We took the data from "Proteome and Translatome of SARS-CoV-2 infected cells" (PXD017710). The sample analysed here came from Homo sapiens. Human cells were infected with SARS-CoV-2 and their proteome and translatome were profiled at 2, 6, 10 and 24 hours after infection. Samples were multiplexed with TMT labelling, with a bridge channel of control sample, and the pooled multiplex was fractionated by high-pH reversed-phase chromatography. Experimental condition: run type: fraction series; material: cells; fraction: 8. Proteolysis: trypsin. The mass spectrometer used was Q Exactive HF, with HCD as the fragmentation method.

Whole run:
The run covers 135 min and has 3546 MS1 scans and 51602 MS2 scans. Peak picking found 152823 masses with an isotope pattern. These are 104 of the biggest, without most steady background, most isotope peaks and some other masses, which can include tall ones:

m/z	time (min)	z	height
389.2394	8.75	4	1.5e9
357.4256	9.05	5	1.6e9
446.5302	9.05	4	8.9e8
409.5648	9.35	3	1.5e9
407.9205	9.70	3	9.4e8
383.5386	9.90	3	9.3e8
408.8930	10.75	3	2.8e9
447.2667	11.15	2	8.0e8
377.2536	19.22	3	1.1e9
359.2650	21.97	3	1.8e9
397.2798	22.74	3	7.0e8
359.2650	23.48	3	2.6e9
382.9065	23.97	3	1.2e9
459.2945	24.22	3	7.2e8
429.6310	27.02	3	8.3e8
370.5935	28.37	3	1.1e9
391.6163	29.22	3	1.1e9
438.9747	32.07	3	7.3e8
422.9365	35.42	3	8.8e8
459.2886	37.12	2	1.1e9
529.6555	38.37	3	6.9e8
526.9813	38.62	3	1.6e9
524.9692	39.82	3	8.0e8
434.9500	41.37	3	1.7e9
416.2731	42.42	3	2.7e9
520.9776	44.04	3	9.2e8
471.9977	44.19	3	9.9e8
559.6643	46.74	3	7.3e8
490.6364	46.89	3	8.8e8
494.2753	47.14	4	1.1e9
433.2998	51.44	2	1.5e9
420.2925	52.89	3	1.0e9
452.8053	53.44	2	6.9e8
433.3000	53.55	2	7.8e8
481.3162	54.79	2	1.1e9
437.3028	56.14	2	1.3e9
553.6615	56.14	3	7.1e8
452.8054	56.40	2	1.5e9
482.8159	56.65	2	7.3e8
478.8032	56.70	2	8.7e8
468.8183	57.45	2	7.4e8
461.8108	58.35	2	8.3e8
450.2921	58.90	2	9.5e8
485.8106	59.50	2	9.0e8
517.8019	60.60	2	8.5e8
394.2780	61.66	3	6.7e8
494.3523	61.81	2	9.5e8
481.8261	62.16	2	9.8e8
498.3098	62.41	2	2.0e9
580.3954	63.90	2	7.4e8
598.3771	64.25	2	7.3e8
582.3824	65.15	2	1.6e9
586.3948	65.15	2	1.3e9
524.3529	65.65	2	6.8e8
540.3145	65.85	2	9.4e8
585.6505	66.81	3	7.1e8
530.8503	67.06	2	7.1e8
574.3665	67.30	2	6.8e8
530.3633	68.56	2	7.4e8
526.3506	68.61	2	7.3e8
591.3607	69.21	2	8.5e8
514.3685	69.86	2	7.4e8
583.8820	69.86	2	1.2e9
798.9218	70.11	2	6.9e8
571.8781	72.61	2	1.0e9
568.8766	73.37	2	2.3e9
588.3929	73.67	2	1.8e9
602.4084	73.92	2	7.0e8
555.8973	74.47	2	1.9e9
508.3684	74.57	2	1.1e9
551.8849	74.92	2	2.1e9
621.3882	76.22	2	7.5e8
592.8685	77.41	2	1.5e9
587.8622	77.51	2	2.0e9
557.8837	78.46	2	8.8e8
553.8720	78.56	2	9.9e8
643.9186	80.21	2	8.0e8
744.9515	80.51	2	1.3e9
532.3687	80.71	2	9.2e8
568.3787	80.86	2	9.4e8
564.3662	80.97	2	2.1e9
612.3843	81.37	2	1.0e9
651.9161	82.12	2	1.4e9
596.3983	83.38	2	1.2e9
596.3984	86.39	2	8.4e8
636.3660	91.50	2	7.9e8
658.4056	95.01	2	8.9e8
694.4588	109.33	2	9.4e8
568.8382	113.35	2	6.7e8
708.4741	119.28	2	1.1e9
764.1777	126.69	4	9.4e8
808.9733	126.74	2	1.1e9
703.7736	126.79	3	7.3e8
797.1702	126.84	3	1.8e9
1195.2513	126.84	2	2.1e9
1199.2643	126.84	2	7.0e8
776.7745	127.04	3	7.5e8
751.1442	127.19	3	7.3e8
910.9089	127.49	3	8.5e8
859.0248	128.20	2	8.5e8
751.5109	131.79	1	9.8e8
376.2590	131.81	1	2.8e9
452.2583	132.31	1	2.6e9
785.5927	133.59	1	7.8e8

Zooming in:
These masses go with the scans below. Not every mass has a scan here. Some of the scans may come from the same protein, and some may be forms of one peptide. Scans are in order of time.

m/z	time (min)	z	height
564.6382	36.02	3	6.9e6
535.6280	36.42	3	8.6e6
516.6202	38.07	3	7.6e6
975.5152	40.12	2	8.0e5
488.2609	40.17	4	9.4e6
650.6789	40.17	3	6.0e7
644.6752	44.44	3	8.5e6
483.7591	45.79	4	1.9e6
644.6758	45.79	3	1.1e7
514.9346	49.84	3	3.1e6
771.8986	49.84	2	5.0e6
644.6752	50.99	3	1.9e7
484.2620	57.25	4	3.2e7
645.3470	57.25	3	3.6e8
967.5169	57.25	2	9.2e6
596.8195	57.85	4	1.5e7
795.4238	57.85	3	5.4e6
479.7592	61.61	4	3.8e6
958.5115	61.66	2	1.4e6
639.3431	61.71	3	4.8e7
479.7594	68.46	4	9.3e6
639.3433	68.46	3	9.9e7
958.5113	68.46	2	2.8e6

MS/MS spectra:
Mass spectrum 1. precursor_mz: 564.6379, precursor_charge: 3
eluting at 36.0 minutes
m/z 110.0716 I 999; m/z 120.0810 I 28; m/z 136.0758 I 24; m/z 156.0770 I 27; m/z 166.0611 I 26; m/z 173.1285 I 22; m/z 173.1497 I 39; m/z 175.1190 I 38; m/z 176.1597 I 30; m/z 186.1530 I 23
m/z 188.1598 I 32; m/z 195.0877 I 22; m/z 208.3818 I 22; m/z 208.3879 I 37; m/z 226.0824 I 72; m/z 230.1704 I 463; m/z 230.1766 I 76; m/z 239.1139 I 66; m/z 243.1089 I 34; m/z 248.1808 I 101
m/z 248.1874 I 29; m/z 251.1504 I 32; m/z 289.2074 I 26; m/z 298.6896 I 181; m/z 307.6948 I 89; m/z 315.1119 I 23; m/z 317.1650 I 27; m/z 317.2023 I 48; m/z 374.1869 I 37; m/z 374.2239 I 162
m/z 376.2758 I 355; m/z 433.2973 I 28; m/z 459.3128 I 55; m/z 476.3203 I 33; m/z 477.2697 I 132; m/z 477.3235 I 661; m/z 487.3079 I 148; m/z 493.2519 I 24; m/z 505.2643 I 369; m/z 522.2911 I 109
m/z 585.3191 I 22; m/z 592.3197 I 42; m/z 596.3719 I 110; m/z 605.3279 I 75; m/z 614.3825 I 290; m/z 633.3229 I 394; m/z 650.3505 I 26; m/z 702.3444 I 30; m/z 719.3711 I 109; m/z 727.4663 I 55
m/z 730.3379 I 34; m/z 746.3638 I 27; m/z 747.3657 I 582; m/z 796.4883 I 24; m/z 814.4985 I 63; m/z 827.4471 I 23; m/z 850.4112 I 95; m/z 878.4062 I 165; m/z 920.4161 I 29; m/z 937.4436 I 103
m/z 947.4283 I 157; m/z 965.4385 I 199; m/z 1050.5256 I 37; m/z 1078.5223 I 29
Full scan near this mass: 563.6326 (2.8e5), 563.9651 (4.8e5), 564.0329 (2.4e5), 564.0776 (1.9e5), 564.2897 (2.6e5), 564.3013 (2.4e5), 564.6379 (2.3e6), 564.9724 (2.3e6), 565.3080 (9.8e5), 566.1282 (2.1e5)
Call: (+229.16)-SGMQNMSIHTK(+229.16), probability 99%
Identified fragments: 110.0716 (immonium H), 230.1704 (tag ion), 239.1139 (int HT), 243.1089 (int QN), 251.1504 (int IH), 289.2074 (a1), 298.6896 (y3-H2O(2+)), 307.6948 (y3(2+)), 317.2023 (b1), 374.2239 (b2), 376.2758 (y1), 459.3128 (y2-H2O), 477.2697 (a3), 477.3235 (y2), 505.2643 (b3), 585.3191 (y8-H2O(2+)), 596.3719 (y3-H2O), 605.3279 (a4), 614.3825 (y3), 633.3229 (b4), 719.3711 (a5), 727.4663 (y4), 730.3379 (b5-NH3), 747.3657 (b5), 796.4883 (y5-H2O), 814.4985 (y5), 850.4112 (a6), 878.4062 (b6), 937.4436 (a7), 947.4283 (b7-H2O), 965.4385 (b7), 1050.5256 (a8), 1078.5223 (b8)

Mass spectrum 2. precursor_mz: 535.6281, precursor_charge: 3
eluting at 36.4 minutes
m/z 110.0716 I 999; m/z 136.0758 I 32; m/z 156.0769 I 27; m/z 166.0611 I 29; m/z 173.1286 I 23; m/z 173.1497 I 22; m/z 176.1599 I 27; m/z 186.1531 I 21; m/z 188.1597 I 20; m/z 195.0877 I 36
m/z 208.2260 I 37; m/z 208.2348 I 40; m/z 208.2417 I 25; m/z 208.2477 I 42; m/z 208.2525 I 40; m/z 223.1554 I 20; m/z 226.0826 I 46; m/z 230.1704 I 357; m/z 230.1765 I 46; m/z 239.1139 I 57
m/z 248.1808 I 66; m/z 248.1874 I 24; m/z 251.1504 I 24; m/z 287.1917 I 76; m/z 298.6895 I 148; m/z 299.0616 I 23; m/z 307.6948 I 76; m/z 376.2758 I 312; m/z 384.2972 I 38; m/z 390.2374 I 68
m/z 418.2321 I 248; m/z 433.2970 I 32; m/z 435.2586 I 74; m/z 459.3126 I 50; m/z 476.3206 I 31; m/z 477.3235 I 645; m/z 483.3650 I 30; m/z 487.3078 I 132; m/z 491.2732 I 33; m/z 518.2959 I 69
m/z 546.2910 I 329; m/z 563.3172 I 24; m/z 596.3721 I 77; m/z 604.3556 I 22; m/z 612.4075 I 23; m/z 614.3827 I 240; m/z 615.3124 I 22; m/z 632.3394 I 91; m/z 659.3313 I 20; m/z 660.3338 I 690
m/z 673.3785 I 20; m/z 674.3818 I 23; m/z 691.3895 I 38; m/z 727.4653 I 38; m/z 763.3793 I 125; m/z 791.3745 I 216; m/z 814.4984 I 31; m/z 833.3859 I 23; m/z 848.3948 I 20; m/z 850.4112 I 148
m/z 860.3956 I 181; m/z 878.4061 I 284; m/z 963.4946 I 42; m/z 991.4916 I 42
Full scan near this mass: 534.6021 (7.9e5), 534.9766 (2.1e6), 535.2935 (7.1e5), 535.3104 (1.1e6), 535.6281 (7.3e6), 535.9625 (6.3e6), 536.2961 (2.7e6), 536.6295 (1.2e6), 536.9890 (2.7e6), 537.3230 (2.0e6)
Relative to scan 1, the neutral mass is about 87.03 Da lighter. Shared peaks include scan 1's y1, y2, y3, y3(2+), y4 and y5. Shifted by that mass: scan 1's b2 to 287.1917 (b1 here), b3 to 418.2321 (b2 here), b4 to 546.2910 (b3 here), b5 to 660.3338 (b4 here), b6 to 791.3745 (b5 here).
Call: (+229.16)-GMQNMSIHTK(+229.16), probability 99%
Identified fragments: 110.0716 (immonium H), 223.1554 (int IH-CO), 230.1704 (tag ion), 239.1139 (int HT), 251.1504 (int IH), 287.1917 (b1), 298.6895 (y3-H2O(2+)), 307.6948 (y3(2+)), 376.2758 (y1), 390.2374 (a2), 418.2321 (b2), 459.3126 (y2-H2O), 477.3235 (y2), 518.2959 (a3), 546.2910 (b3), 596.3721 (y3-H2O), 614.3827 (y3), 632.3394 (a4), 660.3338 (b4), 727.4653 (y4), 763.3793 (a5), 791.3745 (b5), 814.4984 (y5), 850.4112 (a6), 860.3956 (b6-H2O), 878.4061 (b6), 963.4946 (a7), 991.4916 (b7)

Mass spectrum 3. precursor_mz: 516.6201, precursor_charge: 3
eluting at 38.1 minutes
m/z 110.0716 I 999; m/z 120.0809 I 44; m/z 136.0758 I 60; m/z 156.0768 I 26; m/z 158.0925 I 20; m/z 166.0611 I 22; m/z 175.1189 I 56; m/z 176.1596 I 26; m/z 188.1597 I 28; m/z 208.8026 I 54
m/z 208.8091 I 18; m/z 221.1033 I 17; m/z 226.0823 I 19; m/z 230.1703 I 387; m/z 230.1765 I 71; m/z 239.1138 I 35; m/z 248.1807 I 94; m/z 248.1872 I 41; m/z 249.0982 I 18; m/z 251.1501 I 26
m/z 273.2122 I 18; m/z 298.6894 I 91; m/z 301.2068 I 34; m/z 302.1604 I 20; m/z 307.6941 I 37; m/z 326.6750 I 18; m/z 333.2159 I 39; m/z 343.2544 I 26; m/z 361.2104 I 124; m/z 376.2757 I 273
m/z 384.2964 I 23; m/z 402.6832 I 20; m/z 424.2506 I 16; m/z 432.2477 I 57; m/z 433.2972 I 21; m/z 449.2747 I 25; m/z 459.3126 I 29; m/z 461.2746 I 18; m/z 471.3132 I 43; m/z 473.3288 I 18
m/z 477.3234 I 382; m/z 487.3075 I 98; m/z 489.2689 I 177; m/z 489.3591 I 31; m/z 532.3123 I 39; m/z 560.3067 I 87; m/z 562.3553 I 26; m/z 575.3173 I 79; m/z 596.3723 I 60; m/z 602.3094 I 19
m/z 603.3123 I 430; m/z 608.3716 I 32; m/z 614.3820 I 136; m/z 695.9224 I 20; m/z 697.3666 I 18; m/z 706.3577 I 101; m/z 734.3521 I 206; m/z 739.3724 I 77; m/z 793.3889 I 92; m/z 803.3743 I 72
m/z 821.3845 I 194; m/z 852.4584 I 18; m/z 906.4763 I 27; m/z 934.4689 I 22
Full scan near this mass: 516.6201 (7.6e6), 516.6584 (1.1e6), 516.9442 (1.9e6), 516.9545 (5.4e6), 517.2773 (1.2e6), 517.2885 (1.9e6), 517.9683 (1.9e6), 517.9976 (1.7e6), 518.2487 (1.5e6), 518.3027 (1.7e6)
Compared with scan 2, the neutral mass is about 57.02 Da lighter. The peaks in common include that scan's y1, y2, y3 and y3(2+). Moved by the same mass: that scan's b2 to 361.2104 (b1 here), b3 to 489.2689 (b2 here), b4 to 603.3123 (b3 here), b5 to 734.3521 (b4 here), b6 to 821.3845 (b5 here).
Call: (+229.16)-MQNMSIHTK(+229.16), probability 99%
Identified fragments: 110.0716 (immonium H), 221.1033 (int HT-H2O), 230.1703 (tag ion), 239.1138 (int HT), 251.1501 (int IH), 298.6894 (y3-H2O(2+)), 307.6941 (y3(2+)), 333.2159 (a1), 361.2104 (b1), 376.2757 (y1), 459.3126 (y2-H2O), 461.2746 (a2), 477.3234 (y2), 489.2689 (b2), 575.3173 (a3), 596.3723 (y3-H2O), 603.3123 (b3), 614.3820 (y3), 706.3577 (a4), 734.3521 (b4), 793.3889 (a5), 803.3743 (b5-H2O), 821.3845 (b5), 906.4763 (a6), 934.4689 (b6)

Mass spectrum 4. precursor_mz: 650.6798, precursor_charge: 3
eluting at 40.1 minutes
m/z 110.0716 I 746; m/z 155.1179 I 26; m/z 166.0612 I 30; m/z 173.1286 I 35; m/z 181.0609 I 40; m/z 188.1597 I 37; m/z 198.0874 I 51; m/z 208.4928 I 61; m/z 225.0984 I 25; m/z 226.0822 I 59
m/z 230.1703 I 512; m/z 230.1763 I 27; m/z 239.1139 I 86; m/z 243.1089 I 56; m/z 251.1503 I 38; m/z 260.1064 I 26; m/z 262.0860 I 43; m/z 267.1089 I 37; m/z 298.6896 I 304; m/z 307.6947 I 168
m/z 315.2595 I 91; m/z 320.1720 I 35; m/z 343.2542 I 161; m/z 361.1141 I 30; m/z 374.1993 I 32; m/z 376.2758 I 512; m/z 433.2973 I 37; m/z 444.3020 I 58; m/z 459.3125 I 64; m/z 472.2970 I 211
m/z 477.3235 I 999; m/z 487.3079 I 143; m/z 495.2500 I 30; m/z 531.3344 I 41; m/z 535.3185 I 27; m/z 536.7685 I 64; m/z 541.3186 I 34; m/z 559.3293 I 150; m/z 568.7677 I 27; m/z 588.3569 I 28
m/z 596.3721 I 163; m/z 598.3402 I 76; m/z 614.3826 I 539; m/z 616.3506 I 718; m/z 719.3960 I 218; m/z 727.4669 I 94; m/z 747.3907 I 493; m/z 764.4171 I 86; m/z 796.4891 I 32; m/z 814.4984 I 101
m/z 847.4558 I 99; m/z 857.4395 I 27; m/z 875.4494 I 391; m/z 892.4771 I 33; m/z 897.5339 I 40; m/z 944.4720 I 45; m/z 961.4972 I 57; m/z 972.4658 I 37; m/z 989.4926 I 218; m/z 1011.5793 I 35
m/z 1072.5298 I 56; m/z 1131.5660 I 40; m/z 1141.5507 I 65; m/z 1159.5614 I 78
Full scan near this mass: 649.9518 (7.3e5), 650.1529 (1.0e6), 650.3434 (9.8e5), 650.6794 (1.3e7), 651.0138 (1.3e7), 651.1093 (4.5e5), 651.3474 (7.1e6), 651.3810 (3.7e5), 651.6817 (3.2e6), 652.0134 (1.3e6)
Relative to scan 1, this peptide measures about 258.13 Da heavier. Shared peaks include that scan's y1, y2, y3, y3(2+), y4 and y5.
Call: (+229.16)-LESGMQNM(+15.99)SIHTK(+229.16), probability 99%
Identified fragments: 110.0716 (immonium H), 230.1703 (tag ion), 239.1139 (int HT), 243.1089 (int QN), 251.1503 (int IH), 260.1064 (int MQ), 262.0860 (int NM(+15.99)), 298.6896 (y3-H2O(2+)), 307.6947 (y3(2+)), 315.2595 (a1), 343.2542 (b1), 376.2758 (y1), 444.3020 (a2), 459.3125 (y2-H2O), 472.2970 (b2), 477.3235 (y2), 531.3344 (a3), 541.3186 (b3-H2O), 559.3293 (b3), 588.3569 (a4), 596.3721 (y3-H2O), 598.3402 (b4-H2O), 614.3826 (y3), 616.3506 (b4), 719.3960 (a5), 727.4669 (y4), 747.3907 (b5), 796.4891 (y5-H2O), 814.4984 (y5), 847.4558 (a6), 857.4395 (b6-H2O), 875.4494 (b6), 897.5339 (y6-CH4SO), 961.4972 (a7), 972.4658 (b7-NH3), 989.4926 (b7), 1011.5793 (y7-CH4SO), 1072.5298 (b8-CH4SO), 1159.5614 (b9-CH4SO)

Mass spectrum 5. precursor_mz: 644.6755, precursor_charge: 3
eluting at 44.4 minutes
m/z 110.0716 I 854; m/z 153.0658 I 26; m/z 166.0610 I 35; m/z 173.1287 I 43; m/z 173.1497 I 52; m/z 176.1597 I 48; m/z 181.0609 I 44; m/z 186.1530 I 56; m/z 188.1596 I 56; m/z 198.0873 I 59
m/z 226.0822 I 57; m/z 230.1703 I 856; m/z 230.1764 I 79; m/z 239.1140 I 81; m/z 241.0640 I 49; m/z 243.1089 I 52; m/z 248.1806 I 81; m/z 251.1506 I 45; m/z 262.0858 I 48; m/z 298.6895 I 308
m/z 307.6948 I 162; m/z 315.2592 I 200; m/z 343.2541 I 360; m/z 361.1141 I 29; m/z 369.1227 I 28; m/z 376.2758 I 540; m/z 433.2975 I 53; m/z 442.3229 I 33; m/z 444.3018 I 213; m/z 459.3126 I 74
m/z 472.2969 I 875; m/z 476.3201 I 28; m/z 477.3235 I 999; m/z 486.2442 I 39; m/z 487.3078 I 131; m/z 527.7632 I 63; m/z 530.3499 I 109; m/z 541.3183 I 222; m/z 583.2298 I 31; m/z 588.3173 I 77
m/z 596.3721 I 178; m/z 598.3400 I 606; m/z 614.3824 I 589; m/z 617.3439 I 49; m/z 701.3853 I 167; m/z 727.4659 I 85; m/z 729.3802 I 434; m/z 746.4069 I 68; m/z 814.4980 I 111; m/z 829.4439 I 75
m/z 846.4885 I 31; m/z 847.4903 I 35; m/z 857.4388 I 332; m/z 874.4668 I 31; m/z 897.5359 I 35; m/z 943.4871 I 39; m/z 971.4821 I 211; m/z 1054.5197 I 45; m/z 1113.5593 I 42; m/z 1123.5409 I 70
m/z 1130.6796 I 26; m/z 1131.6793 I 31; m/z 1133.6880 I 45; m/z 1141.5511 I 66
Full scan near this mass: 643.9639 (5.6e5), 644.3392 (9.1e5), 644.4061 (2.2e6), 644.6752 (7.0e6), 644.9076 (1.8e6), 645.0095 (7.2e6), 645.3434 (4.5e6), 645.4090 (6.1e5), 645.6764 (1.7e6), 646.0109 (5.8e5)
Relative to scan 4, the neutral mass is about 18.01 Da lighter. Shared peaks include that scan's b1, b2, y1, y2, y3, y3(2+), y4 and y5. Shifted by that mass: scan 4's b3 to 541.3183, b4 to 598.3400, b5 to 729.3802, b6 to 857.4388, b7 to 971.4821.
Call: (+229.16)-LES(-18.01)GMQNM(+15.99)SIHTK(+229.16), probability 90%
Identified fragments: 110.0716 (immonium H), 230.1703 (tag ion), 239.1140 (int HT), 243.1089 (int QN), 251.1506 (int IH), 262.0858 (int NM(+15.99)), 298.6895 (y3-H2O(2+)), 307.6948 (y3(2+)), 315.2592 (a1), 343.2541 (b1), 376.2758 (y1), 444.3018 (a2), 459.3126 (y2-H2O), 472.2969 (b2), 477.3235 (y2), 541.3183 (b3), 596.3721 (y3-H2O), 598.3400 (b4), 614.3824 (y3), 701.3853 (a5), 727.4659 (y4), 729.3802 (b5), 814.4980 (y5), 829.4439 (a6), 857.4388 (b6), 897.5359 (y6-CH4SO), 943.4871 (a7), 971.4821 (b7), 1054.5197 (b8-CH4SO), 1141.5511 (b9-CH4SO)

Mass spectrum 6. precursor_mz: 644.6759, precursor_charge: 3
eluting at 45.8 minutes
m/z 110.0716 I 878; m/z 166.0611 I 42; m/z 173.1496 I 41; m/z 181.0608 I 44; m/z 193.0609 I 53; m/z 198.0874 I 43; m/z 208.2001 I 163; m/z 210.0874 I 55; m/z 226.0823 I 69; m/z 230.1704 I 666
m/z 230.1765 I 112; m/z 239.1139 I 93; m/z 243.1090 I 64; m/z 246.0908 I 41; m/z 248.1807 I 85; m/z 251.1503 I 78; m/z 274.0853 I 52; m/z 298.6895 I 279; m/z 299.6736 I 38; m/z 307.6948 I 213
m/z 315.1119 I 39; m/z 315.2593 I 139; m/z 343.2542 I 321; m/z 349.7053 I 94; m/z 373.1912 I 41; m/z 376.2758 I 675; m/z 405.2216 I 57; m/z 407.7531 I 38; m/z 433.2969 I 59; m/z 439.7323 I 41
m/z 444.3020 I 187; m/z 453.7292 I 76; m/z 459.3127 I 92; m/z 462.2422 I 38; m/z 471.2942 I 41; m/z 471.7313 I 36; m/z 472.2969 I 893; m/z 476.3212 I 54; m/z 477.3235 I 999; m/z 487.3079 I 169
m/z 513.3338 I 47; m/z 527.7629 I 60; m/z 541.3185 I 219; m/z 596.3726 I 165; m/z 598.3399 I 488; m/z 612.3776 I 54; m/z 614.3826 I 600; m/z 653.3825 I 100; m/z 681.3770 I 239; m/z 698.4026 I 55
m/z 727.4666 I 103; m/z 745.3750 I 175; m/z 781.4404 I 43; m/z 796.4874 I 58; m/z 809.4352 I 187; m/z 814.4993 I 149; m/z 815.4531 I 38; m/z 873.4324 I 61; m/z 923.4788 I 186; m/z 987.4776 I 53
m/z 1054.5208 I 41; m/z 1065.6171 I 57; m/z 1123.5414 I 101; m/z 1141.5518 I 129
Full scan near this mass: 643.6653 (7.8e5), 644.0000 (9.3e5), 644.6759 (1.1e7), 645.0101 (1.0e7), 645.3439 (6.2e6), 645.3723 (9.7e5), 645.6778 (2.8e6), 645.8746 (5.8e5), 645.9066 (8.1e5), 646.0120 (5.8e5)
The same precursor as scan 5. A modification may sit on another residue here, which would move the fragments between the two sites. Shared peaks include scan 5's b3, b4, y1, y2, y3, y3(2+), y4 and y5.
Call: (+229.16)-LES(-18.01)GM(+15.99)QNMSIHTK(+229.16), probability 90%
Identified fragments: 110.0716 (immonium H), 230.1704 (tag ion), 239.1139 (int HT), 243.1090 (int QN), 246.0908 (int NM), 251.1503 (int IH), 274.0853 (int S(-18.01)GM(+15.99)), 298.6895 (y3-H2O(2+)), 307.6948 (y3(2+)), 315.2593 (a1), 343.2542 (b1), 376.2758 (y1), 407.7531 (y5(2+)), 444.3020 (a2), 459.3127 (y2-H2O), 472.2969 (b2), 477.3235 (y2), 541.3185 (b3), 596.3726 (y3-H2O), 598.3399 (b4), 614.3826 (y3), 681.3770 (b5-CH4SO), 727.4666 (y4), 745.3750 (b5), 796.4874 (y5-H2O), 809.4352 (b6-CH4SO), 814.4993 (y5), 873.4324 (b6), 923.4788 (b7-CH4SO), 987.4776 (b7), 1054.5208 (b8-CH4SO), 1141.5518 (b9-CH4SO)

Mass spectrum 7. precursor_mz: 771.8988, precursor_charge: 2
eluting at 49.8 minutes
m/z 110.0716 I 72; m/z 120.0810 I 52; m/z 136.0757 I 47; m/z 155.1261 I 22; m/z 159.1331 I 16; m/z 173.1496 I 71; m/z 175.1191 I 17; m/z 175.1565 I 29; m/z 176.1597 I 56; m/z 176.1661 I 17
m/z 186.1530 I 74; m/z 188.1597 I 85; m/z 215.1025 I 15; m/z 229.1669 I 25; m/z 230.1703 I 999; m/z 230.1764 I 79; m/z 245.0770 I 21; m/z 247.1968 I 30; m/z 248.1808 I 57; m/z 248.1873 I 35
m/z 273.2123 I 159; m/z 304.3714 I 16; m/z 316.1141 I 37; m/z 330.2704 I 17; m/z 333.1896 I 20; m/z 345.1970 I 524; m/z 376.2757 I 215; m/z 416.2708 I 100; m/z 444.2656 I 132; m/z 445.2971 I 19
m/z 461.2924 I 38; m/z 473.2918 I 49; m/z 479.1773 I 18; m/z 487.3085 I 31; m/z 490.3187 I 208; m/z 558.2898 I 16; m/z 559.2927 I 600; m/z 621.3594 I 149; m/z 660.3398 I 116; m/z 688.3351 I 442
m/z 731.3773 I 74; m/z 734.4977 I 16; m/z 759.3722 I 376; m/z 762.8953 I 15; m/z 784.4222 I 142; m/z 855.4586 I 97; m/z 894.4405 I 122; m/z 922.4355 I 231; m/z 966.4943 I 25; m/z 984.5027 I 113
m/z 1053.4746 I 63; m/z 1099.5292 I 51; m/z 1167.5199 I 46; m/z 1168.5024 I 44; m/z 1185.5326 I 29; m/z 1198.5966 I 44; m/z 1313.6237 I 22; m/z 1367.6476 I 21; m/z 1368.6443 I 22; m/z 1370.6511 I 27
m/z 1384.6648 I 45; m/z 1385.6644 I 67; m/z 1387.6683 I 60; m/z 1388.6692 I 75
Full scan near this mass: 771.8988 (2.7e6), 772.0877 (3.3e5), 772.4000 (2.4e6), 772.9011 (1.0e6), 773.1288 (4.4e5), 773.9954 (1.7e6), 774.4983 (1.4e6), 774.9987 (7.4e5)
Call: (+229.16)-DVDEAYMNK(+229.16), probability 99%
Identified fragments: 136.0757 (immonium Y), 215.1025 (int VD), 230.1703 (tag ion), 245.0770 (int DE), 316.1141 (int DEA), 345.1970 (b1), 376.2757 (y1), 416.2708 (a2), 444.2656 (b2), 473.2918 (y2-NH3), 479.1773 (int DEAY), 490.3187 (y2), 559.2927 (b3), 621.3594 (y3), 660.3398 (a4), 688.3351 (b4), 731.3773 (a5), 759.3722 (b5), 762.8953 (parent-H2O(2+)), 784.4222 (y4), 855.4586 (y5), 894.4405 (a6), 922.4355 (b6), 966.4943 (y6-H2O), 984.5027 (y6), 1053.4746 (b7), 1099.5292 (y7), 1167.5199 (b8), 1198.5966 (y8)

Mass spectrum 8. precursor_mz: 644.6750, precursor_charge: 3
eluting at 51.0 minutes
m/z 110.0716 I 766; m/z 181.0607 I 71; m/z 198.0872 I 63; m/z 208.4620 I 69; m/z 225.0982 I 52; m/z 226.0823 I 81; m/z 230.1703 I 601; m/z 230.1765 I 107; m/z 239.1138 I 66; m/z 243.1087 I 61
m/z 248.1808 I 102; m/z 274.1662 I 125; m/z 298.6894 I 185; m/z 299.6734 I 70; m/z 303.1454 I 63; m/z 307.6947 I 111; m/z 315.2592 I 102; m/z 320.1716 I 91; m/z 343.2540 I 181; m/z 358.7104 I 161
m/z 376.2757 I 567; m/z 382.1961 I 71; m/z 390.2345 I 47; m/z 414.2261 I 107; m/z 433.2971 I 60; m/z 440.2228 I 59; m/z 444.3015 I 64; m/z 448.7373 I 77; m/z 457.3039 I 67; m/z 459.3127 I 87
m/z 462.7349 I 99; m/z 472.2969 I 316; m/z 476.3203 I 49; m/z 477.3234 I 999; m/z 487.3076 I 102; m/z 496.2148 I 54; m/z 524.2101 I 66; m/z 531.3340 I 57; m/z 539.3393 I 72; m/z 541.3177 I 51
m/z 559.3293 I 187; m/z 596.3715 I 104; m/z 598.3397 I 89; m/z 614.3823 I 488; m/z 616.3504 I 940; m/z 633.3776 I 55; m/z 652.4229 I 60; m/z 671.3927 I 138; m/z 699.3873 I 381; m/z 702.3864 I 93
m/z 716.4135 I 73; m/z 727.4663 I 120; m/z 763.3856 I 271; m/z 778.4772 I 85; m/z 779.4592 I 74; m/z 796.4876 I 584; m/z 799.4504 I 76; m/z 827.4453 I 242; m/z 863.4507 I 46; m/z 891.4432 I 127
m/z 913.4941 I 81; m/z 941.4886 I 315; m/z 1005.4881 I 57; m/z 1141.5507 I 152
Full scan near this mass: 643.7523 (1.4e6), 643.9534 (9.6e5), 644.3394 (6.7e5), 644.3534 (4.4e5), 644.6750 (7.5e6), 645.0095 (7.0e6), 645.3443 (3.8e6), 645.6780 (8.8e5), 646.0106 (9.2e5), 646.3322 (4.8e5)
The same precursor as scan 5, but 7 min later. A modification may sit on another residue here, which would move the fragments between the two sites. Recurring here: that scan's b1, b2, y1, y2, y3, y3(2+) and y4.
Call: (+229.16)-LESGM(+15.99)QNMS(-18.01)IHTK(+229.16), probability 90%
Identified fragments: 110.0716 (immonium H), 230.1703 (tag ion), 239.1138 (int HT), 243.1087 (int QN), 298.6894 (y3-H2O(2+)), 307.6947 (y3(2+)), 315.2592 (a1), 320.1716 (int S(-18.01)IH), 343.2540 (b1), 376.2757 (y1), 390.2345 (y5-NH3(2+)), 444.3015 (a2), 459.3127 (y2-H2O), 472.2969 (b2), 477.3234 (y2), 531.3340 (a3), 541.3177 (b3-H2O), 559.3293 (b3), 596.3715 (y3-H2O), 598.3397 (b4-H2O), 614.3823 (y3), 616.3504 (b4), 699.3873 (b5-CH4SO), 727.4663 (y4), 763.3856 (b5), 778.4772 (y5-H2O), 779.4592 (y5-NH3), 796.4876 (y5), 827.4453 (b6-CH4SO), 863.4507 (a6), 891.4432 (b6), 941.4886 (b7-CH4SO), 1005.4881 (b7), 1141.5507 (b9-CH4SO)

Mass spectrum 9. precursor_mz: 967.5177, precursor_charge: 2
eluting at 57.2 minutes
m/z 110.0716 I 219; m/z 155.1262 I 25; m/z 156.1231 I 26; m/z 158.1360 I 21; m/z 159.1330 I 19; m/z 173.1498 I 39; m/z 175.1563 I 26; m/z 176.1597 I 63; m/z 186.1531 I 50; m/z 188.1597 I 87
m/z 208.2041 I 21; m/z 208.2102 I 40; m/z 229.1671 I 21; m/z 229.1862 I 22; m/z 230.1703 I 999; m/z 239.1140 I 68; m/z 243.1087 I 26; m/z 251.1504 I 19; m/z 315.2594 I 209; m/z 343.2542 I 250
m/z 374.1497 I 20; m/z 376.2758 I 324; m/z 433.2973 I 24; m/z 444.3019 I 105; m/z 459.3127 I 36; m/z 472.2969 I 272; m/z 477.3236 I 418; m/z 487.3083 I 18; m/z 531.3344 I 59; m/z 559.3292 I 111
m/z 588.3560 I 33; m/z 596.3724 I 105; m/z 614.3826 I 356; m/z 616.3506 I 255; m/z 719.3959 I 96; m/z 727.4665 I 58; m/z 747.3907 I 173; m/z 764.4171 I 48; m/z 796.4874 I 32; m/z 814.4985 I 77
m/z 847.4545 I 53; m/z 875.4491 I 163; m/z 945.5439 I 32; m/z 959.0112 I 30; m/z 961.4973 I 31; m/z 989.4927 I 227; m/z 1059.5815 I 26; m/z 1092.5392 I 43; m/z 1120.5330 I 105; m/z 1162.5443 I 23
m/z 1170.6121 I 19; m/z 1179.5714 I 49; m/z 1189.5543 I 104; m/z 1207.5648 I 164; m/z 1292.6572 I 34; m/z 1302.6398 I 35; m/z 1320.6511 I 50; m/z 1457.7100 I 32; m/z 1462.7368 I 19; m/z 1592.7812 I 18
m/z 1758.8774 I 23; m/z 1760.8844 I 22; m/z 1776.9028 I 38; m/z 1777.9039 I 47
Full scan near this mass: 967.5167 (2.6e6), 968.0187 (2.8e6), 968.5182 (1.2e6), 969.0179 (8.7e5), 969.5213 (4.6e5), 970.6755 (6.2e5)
Relative to scan 4, this peptide measures about 16.00 Da lighter. Shared peaks include scan 4's b5, b6, b7, y1, y2, y3, y4 and y5.
Call: (+229.16)-LESGMQNMSIHTK(+229.16), probability 99%
Identified fragments: 110.0716 (immonium H), 230.1703 (tag ion), 239.1140 (int HT), 243.1087 (int QN), 251.1504 (int IH), 315.2594 (a1), 343.2542 (b1), 374.1497 (int MQN), 376.2758 (y1), 444.3019 (a2), 459.3127 (y2-H2O), 472.2969 (b2), 477.3236 (y2), 531.3344 (a3), 559.3292 (b3), 588.3560 (a4), 596.3724 (y3-H2O), 614.3826 (y3), 616.3506 (b4), 719.3959 (a5), 727.4665 (y4), 747.3907 (b5), 796.4874 (y5-H2O), 814.4985 (y5), 847.4545 (a6), 875.4491 (b6), 945.5439 (y6), 959.0112 (parent-NH3(2+)), 961.4973 (a7), 989.4927 (b7), 1059.5815 (y7), 1092.5392 (a8), 1120.5330 (b8), 1170.6121 (y8-NH3), 1179.5714 (a9), 1189.5543 (b9-H2O), 1207.5648 (b9), 1292.6572 (a10), 1302.6398 (b10-H2O), 1320.6511 (b10), 1457.7100 (b11), 1462.7368 (y11)

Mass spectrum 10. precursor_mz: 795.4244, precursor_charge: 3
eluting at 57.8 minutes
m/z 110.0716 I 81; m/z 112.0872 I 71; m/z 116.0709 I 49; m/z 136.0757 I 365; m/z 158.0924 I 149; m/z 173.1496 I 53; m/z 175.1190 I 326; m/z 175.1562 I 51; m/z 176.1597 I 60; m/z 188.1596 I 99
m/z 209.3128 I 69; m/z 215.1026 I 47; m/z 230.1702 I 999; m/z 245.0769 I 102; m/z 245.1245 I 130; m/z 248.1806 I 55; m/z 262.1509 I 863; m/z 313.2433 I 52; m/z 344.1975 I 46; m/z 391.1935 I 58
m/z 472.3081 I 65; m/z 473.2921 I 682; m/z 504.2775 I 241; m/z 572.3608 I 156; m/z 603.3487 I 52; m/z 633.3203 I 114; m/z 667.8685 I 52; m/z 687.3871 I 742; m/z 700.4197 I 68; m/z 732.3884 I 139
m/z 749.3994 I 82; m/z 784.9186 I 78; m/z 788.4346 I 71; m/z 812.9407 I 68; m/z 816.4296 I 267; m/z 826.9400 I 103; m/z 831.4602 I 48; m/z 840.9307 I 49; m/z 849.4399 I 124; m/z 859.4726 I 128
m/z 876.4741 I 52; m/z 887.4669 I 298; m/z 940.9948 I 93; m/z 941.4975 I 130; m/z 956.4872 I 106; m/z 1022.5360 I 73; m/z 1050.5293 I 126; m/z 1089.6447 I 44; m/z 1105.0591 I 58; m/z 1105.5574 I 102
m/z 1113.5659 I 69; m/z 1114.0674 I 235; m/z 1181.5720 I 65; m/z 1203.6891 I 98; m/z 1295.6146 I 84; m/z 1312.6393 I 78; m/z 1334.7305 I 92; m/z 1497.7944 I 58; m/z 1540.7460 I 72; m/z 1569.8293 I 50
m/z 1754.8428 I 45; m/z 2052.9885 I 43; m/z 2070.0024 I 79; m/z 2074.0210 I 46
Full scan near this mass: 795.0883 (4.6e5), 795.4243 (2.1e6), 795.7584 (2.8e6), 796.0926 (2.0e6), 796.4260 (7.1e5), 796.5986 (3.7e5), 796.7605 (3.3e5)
Call: K(+229.16)DVDEAYMNK(+229.16)VELESR, probability 90% / (+229.16)-KDVDEAYMNK(+229.16)VELESR, probability 10%
Positional isomers that this scan does not fully resolve.
Identified fragments (first sequence): 112.0872 (immonium R-NH3), 136.0757 (immonium Y), 158.0924 (y1-NH3), 175.1190 (y1), 215.1026 (int DV), 230.1702 (tag ion), 245.0769 (int DE), 245.1245 (y2-NH3), 262.1509 (y2), 344.1975 (b4(2+)), 391.1935 (y3), 472.3081 (int NK(+229.16)), 473.2921 (b2), 504.2775 (y4), 572.3608 (b3), 603.3487 (int MNK(+229.16)), 633.3203 (y5), 667.8685 (y9(2+)), 687.3871 (b4), 700.4197 (int NK(+229.16)VE), 732.3884 (y6), 749.3994 (y10(2+)), 784.9186 (y11(2+)), 788.4346 (a5), 816.4296 (b5), 826.9400 (b10(2+)), 840.9307 (y12-NH3(2+)), 849.4399 (y12(2+)), 859.4726 (a6), 876.4741 (b11(2+)), 887.4669 (b6), 940.9948 (b12(2+)), 941.4975 (b12(2+) iso1), 956.4872 (y14(2+)), 1022.5360 (a7), 1050.5293 (b7), 1089.6447 (y7), 1181.5720 (b8), 1203.6891 (y8), 1295.6146 (b9), 1334.7305 (y9), 1497.7944 (y10)

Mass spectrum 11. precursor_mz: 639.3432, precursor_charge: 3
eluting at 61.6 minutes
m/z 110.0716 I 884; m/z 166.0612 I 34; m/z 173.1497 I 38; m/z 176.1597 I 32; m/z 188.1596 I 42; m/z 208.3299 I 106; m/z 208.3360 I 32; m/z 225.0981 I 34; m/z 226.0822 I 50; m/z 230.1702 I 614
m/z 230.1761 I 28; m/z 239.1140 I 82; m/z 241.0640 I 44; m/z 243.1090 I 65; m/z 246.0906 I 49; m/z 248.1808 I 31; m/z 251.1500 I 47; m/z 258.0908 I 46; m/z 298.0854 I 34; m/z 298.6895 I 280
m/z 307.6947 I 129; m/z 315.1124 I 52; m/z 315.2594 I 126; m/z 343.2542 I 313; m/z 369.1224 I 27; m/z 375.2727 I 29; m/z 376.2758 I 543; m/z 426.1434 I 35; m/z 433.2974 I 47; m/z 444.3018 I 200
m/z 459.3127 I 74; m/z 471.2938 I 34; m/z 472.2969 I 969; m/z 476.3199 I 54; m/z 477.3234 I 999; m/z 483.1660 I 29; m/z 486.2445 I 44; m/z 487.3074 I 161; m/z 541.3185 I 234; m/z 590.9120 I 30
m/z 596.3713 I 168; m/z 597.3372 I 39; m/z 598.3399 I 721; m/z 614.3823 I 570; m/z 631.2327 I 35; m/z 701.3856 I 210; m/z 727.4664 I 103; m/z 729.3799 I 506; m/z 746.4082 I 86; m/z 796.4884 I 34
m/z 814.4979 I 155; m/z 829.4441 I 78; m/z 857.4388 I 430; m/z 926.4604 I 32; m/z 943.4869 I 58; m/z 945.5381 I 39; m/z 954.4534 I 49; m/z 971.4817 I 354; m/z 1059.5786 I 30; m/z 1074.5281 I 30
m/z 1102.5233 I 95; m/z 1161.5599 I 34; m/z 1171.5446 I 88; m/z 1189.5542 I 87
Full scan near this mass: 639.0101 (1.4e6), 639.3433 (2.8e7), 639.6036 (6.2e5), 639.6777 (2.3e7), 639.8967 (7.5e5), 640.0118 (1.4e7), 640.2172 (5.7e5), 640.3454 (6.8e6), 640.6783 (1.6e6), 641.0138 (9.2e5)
Against scan 8, this peptide measures about 16.00 Da lighter. Shared peaks include that scan's b1, b2, y1, y2, y3, y3(2+) and y4.
Call: (+229.16)-LES(-18.01)GMQNMSIHTK(+229.16), probability 90%
Identified fragments: 110.0716 (immonium H), 230.1702 (tag ion), 239.1140 (int HT), 243.1090 (int QN), 246.0906 (int NM), 251.1500 (int IH), 258.0908 (int S(-18.01)GM), 298.6895 (y3-H2O(2+)), 307.6947 (y3(2+)), 315.2594 (a1), 343.2542 (b1), 376.2758 (y1), 444.3018 (a2), 459.3127 (y2-H2O), 472.2969 (b2), 477.3234 (y2), 541.3185 (b3), 596.3713 (y3-H2O), 598.3399 (b4), 614.3823 (y3), 701.3856 (a5), 727.4664 (y4), 729.3799 (b5), 796.4884 (y5-H2O), 814.4979 (y5), 829.4441 (a6), 857.4388 (b6), 943.4869 (a7), 945.5381 (y6), 954.4534 (b7-NH3), 971.4817 (b7), 1059.5786 (y7), 1074.5281 (a8), 1102.5233 (b8), 1161.5599 (a9), 1171.5446 (b9-H2O), 1189.5542 (b9)

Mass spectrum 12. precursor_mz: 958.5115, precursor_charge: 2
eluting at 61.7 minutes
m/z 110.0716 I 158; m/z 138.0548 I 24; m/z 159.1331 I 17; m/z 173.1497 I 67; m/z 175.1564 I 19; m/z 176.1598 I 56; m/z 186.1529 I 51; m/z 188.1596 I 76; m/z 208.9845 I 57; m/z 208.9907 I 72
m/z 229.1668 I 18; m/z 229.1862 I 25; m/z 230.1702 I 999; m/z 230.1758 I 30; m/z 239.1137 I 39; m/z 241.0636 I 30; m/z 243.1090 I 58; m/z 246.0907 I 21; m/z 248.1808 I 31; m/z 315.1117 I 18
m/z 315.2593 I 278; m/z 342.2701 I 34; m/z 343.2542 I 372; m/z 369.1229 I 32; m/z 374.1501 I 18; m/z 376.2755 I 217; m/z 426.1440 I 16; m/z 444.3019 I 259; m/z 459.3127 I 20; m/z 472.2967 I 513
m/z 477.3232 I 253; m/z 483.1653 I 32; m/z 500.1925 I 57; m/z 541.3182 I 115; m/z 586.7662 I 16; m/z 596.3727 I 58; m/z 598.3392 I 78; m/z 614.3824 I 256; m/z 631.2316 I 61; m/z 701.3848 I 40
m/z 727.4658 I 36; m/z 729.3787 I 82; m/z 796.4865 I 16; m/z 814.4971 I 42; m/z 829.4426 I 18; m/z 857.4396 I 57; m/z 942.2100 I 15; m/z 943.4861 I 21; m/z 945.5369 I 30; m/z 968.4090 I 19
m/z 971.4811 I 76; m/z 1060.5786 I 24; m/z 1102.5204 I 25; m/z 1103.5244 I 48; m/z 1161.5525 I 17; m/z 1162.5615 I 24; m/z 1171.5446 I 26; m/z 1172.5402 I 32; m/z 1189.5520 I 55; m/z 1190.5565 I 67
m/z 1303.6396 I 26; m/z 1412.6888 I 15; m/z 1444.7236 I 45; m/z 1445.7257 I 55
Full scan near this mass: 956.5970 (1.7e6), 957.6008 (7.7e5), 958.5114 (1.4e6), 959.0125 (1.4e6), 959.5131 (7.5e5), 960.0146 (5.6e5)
The same neutral mass as scan 11, in a different charge state and at about the same time. The peaks in common include scan 11's b8, b9, y1, y2, y3, y4, y5 and y6.
Call: (+229.16)-LES(-18.01)GMQNMSIHTK(+229.16), probability 90%
Identified fragments: 110.0716 (immonium H), 230.1702 (tag ion), 239.1137 (int HT), 243.1090 (int QN), 246.0907 (int NM), 315.2593 (a1), 343.2542 (b1), 374.1501 (int MQN), 376.2755 (y1), 444.3019 (a2), 459.3127 (y2-H2O), 472.2967 (b2), 477.3232 (y2), 541.3182 (b3), 596.3727 (y3-H2O), 598.3392 (b4), 614.3824 (y3), 701.3848 (a5), 727.4658 (y4), 729.3787 (b5), 796.4865 (y5-H2O), 814.4971 (y5), 829.4426 (a6), 857.4396 (b6), 943.4861 (a7), 945.5369 (y6), 971.4811 (b7), 1102.5204 (b8), 1161.5525 (a9), 1162.5615 (a9 iso1), 1171.5446 (b9-H2O), 1172.5402 (b9-H2O iso1), 1189.5520 (b9), 1190.5565 (b9 iso1), 1444.7236 (y11), 1445.7257 (y11 iso1)

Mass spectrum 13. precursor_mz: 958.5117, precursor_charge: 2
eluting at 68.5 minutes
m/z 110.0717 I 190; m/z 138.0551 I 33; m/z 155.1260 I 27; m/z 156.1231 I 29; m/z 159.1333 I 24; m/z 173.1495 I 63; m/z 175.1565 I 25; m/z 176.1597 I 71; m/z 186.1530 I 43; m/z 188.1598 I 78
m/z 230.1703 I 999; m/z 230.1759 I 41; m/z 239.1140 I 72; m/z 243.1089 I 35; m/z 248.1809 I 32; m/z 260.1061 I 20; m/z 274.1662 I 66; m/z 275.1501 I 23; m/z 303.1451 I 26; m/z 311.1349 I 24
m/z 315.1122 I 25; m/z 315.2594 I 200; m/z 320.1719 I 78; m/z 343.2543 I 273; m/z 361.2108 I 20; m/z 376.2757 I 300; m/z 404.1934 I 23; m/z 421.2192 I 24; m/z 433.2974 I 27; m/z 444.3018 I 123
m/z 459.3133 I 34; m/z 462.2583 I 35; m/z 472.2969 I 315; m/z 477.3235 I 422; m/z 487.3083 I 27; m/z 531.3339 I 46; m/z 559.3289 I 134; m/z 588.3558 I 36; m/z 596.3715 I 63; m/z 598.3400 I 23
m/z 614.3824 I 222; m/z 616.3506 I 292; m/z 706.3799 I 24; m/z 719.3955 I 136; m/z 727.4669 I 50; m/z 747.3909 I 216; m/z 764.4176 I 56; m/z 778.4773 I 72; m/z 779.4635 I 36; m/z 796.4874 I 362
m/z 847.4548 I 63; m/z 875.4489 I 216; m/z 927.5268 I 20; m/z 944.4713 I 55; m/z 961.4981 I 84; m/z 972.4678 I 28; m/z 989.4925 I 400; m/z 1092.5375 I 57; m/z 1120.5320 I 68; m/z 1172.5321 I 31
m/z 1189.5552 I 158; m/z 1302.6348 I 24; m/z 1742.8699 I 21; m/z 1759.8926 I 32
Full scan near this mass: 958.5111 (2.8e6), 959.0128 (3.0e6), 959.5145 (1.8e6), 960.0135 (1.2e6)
Same precursor as scan 12, but 7 min later. A modification may sit on another residue here, which would move the fragments between the two sites. The peaks in common include scan 12's b1, b2, b9, y1, y2, y3 and y4.
Call: (+229.16)-LESGMQNMS(-18.01)IHTK(+229.16), probability 90%
Identified fragments: 110.0717 (immonium H), 230.1703 (tag ion), 239.1140 (int HT), 243.1089 (int QN), 260.1061 (int MQ), 315.1122 (int NMS(-18.01)), 315.2594 (a1), 320.1719 (int S(-18.01)IH), 343.2543 (b1), 376.2757 (y1), 421.2192 (int S(-18.01)IHT), 444.3018 (a2), 459.3133 (y2-H2O), 472.2969 (b2), 477.3235 (y2), 531.3339 (a3), 559.3289 (b3), 588.3558 (a4), 596.3715 (y3-H2O), 598.3400 (b4-H2O), 614.3824 (y3), 616.3506 (b4), 719.3955 (a5), 727.4669 (y4), 747.3909 (b5), 778.4773 (y5-H2O), 779.4635 (y5-NH3), 796.4874 (y5), 847.4548 (a6), 875.4489 (b6), 927.5268 (y6), 961.4981 (a7), 972.4678 (b7-NH3), 989.4925 (b7), 1092.5375 (a8), 1120.5320 (b8), 1172.5321 (b9-NH3), 1189.5552 (b9), 1302.6348 (b10)

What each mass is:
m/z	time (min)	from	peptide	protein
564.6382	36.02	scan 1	(+229.16)-SGMQNMSIHTK(+229.16)	KRT8 (or a close relative)
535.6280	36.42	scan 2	(+229.16)-GMQNMSIHTK(+229.16)	KRT8 (or a close relative)
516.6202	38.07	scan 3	(+229.16)-MQNMSIHTK(+229.16)	KRT8 (or a close relative)
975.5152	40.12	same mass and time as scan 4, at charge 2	(+229.16)-LESGMQNM(+15.99)SIHTK(+229.16)	KRT8 (or a close relative)
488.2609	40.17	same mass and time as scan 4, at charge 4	(+229.16)-LESGMQNM(+15.99)SIHTK(+229.16)	KRT8 (or a close relative)
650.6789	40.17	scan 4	(+229.16)-LESGMQNM(+15.99)SIHTK(+229.16)	KRT8 (or a close relative)
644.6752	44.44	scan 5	(+229.16)-LES(-18.01)GMQNM(+15.99)SIHTK(+229.16)	KRT8 (or a close relative)
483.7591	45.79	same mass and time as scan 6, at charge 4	(+229.16)-LES(-18.01)GM(+15.99)QNMSIHTK(+229.16)	KRT8 (or a close relative)
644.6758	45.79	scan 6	(+229.16)-LES(-18.01)GM(+15.99)QNMSIHTK(+229.16)	KRT8 (or a close relative)
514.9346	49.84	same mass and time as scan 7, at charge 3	(+229.16)-DVDEAYMNK(+229.16)	KRT8 (or a close relative)
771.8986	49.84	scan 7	(+229.16)-DVDEAYMNK(+229.16)	KRT8 (or a close relative)
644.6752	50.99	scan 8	(+229.16)-LESGM(+15.99)QNMS(-18.01)IHTK(+229.16)	KRT8 (or a close relative)
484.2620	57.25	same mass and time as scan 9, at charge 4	(+229.16)-LESGMQNMSIHTK(+229.16)	KRT8 (or a close relative)
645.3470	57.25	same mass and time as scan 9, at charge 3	(+229.16)-LESGMQNMSIHTK(+229.16)	KRT8 (or a close relative)
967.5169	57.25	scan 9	(+229.16)-LESGMQNMSIHTK(+229.16)	KRT8 (or a close relative)
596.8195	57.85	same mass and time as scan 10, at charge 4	K(+229.16)DVDEAYMNK(+229.16)VELESR (site uncertain)	KRT8 (or a close relative)
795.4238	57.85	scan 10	K(+229.16)DVDEAYMNK(+229.16)VELESR (site uncertain)	KRT8 (or a close relative)
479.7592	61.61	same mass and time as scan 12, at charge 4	(+229.16)-LES(-18.01)GMQNMSIHTK(+229.16)	KRT8 (or a close relative)
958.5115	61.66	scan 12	(+229.16)-LES(-18.01)GMQNMSIHTK(+229.16)	KRT8 (or a close relative)
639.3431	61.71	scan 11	(+229.16)-LES(-18.01)GMQNMSIHTK(+229.16)	KRT8 (or a close relative)
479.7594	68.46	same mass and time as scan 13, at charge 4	(+229.16)-LESGMQNMS(-18.01)IHTK(+229.16)	KRT8 (or a close relative)
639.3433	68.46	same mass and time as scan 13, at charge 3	(+229.16)-LESGMQNMS(-18.01)IHTK(+229.16)	KRT8 (or a close relative)
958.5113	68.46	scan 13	(+229.16)-LESGMQNMS(-18.01)IHTK(+229.16)	KRT8 (or a close relative)

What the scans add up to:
- Scans 1, 2, 3, 4, 5, 6, 7, 8, 9, 10, 11, 12 and 13: 6 peptides of Keratin, type II cytoskeletal 8 (KRT8, P05787). These scans cover residues 198-213 and 402-414 of its 483 residues.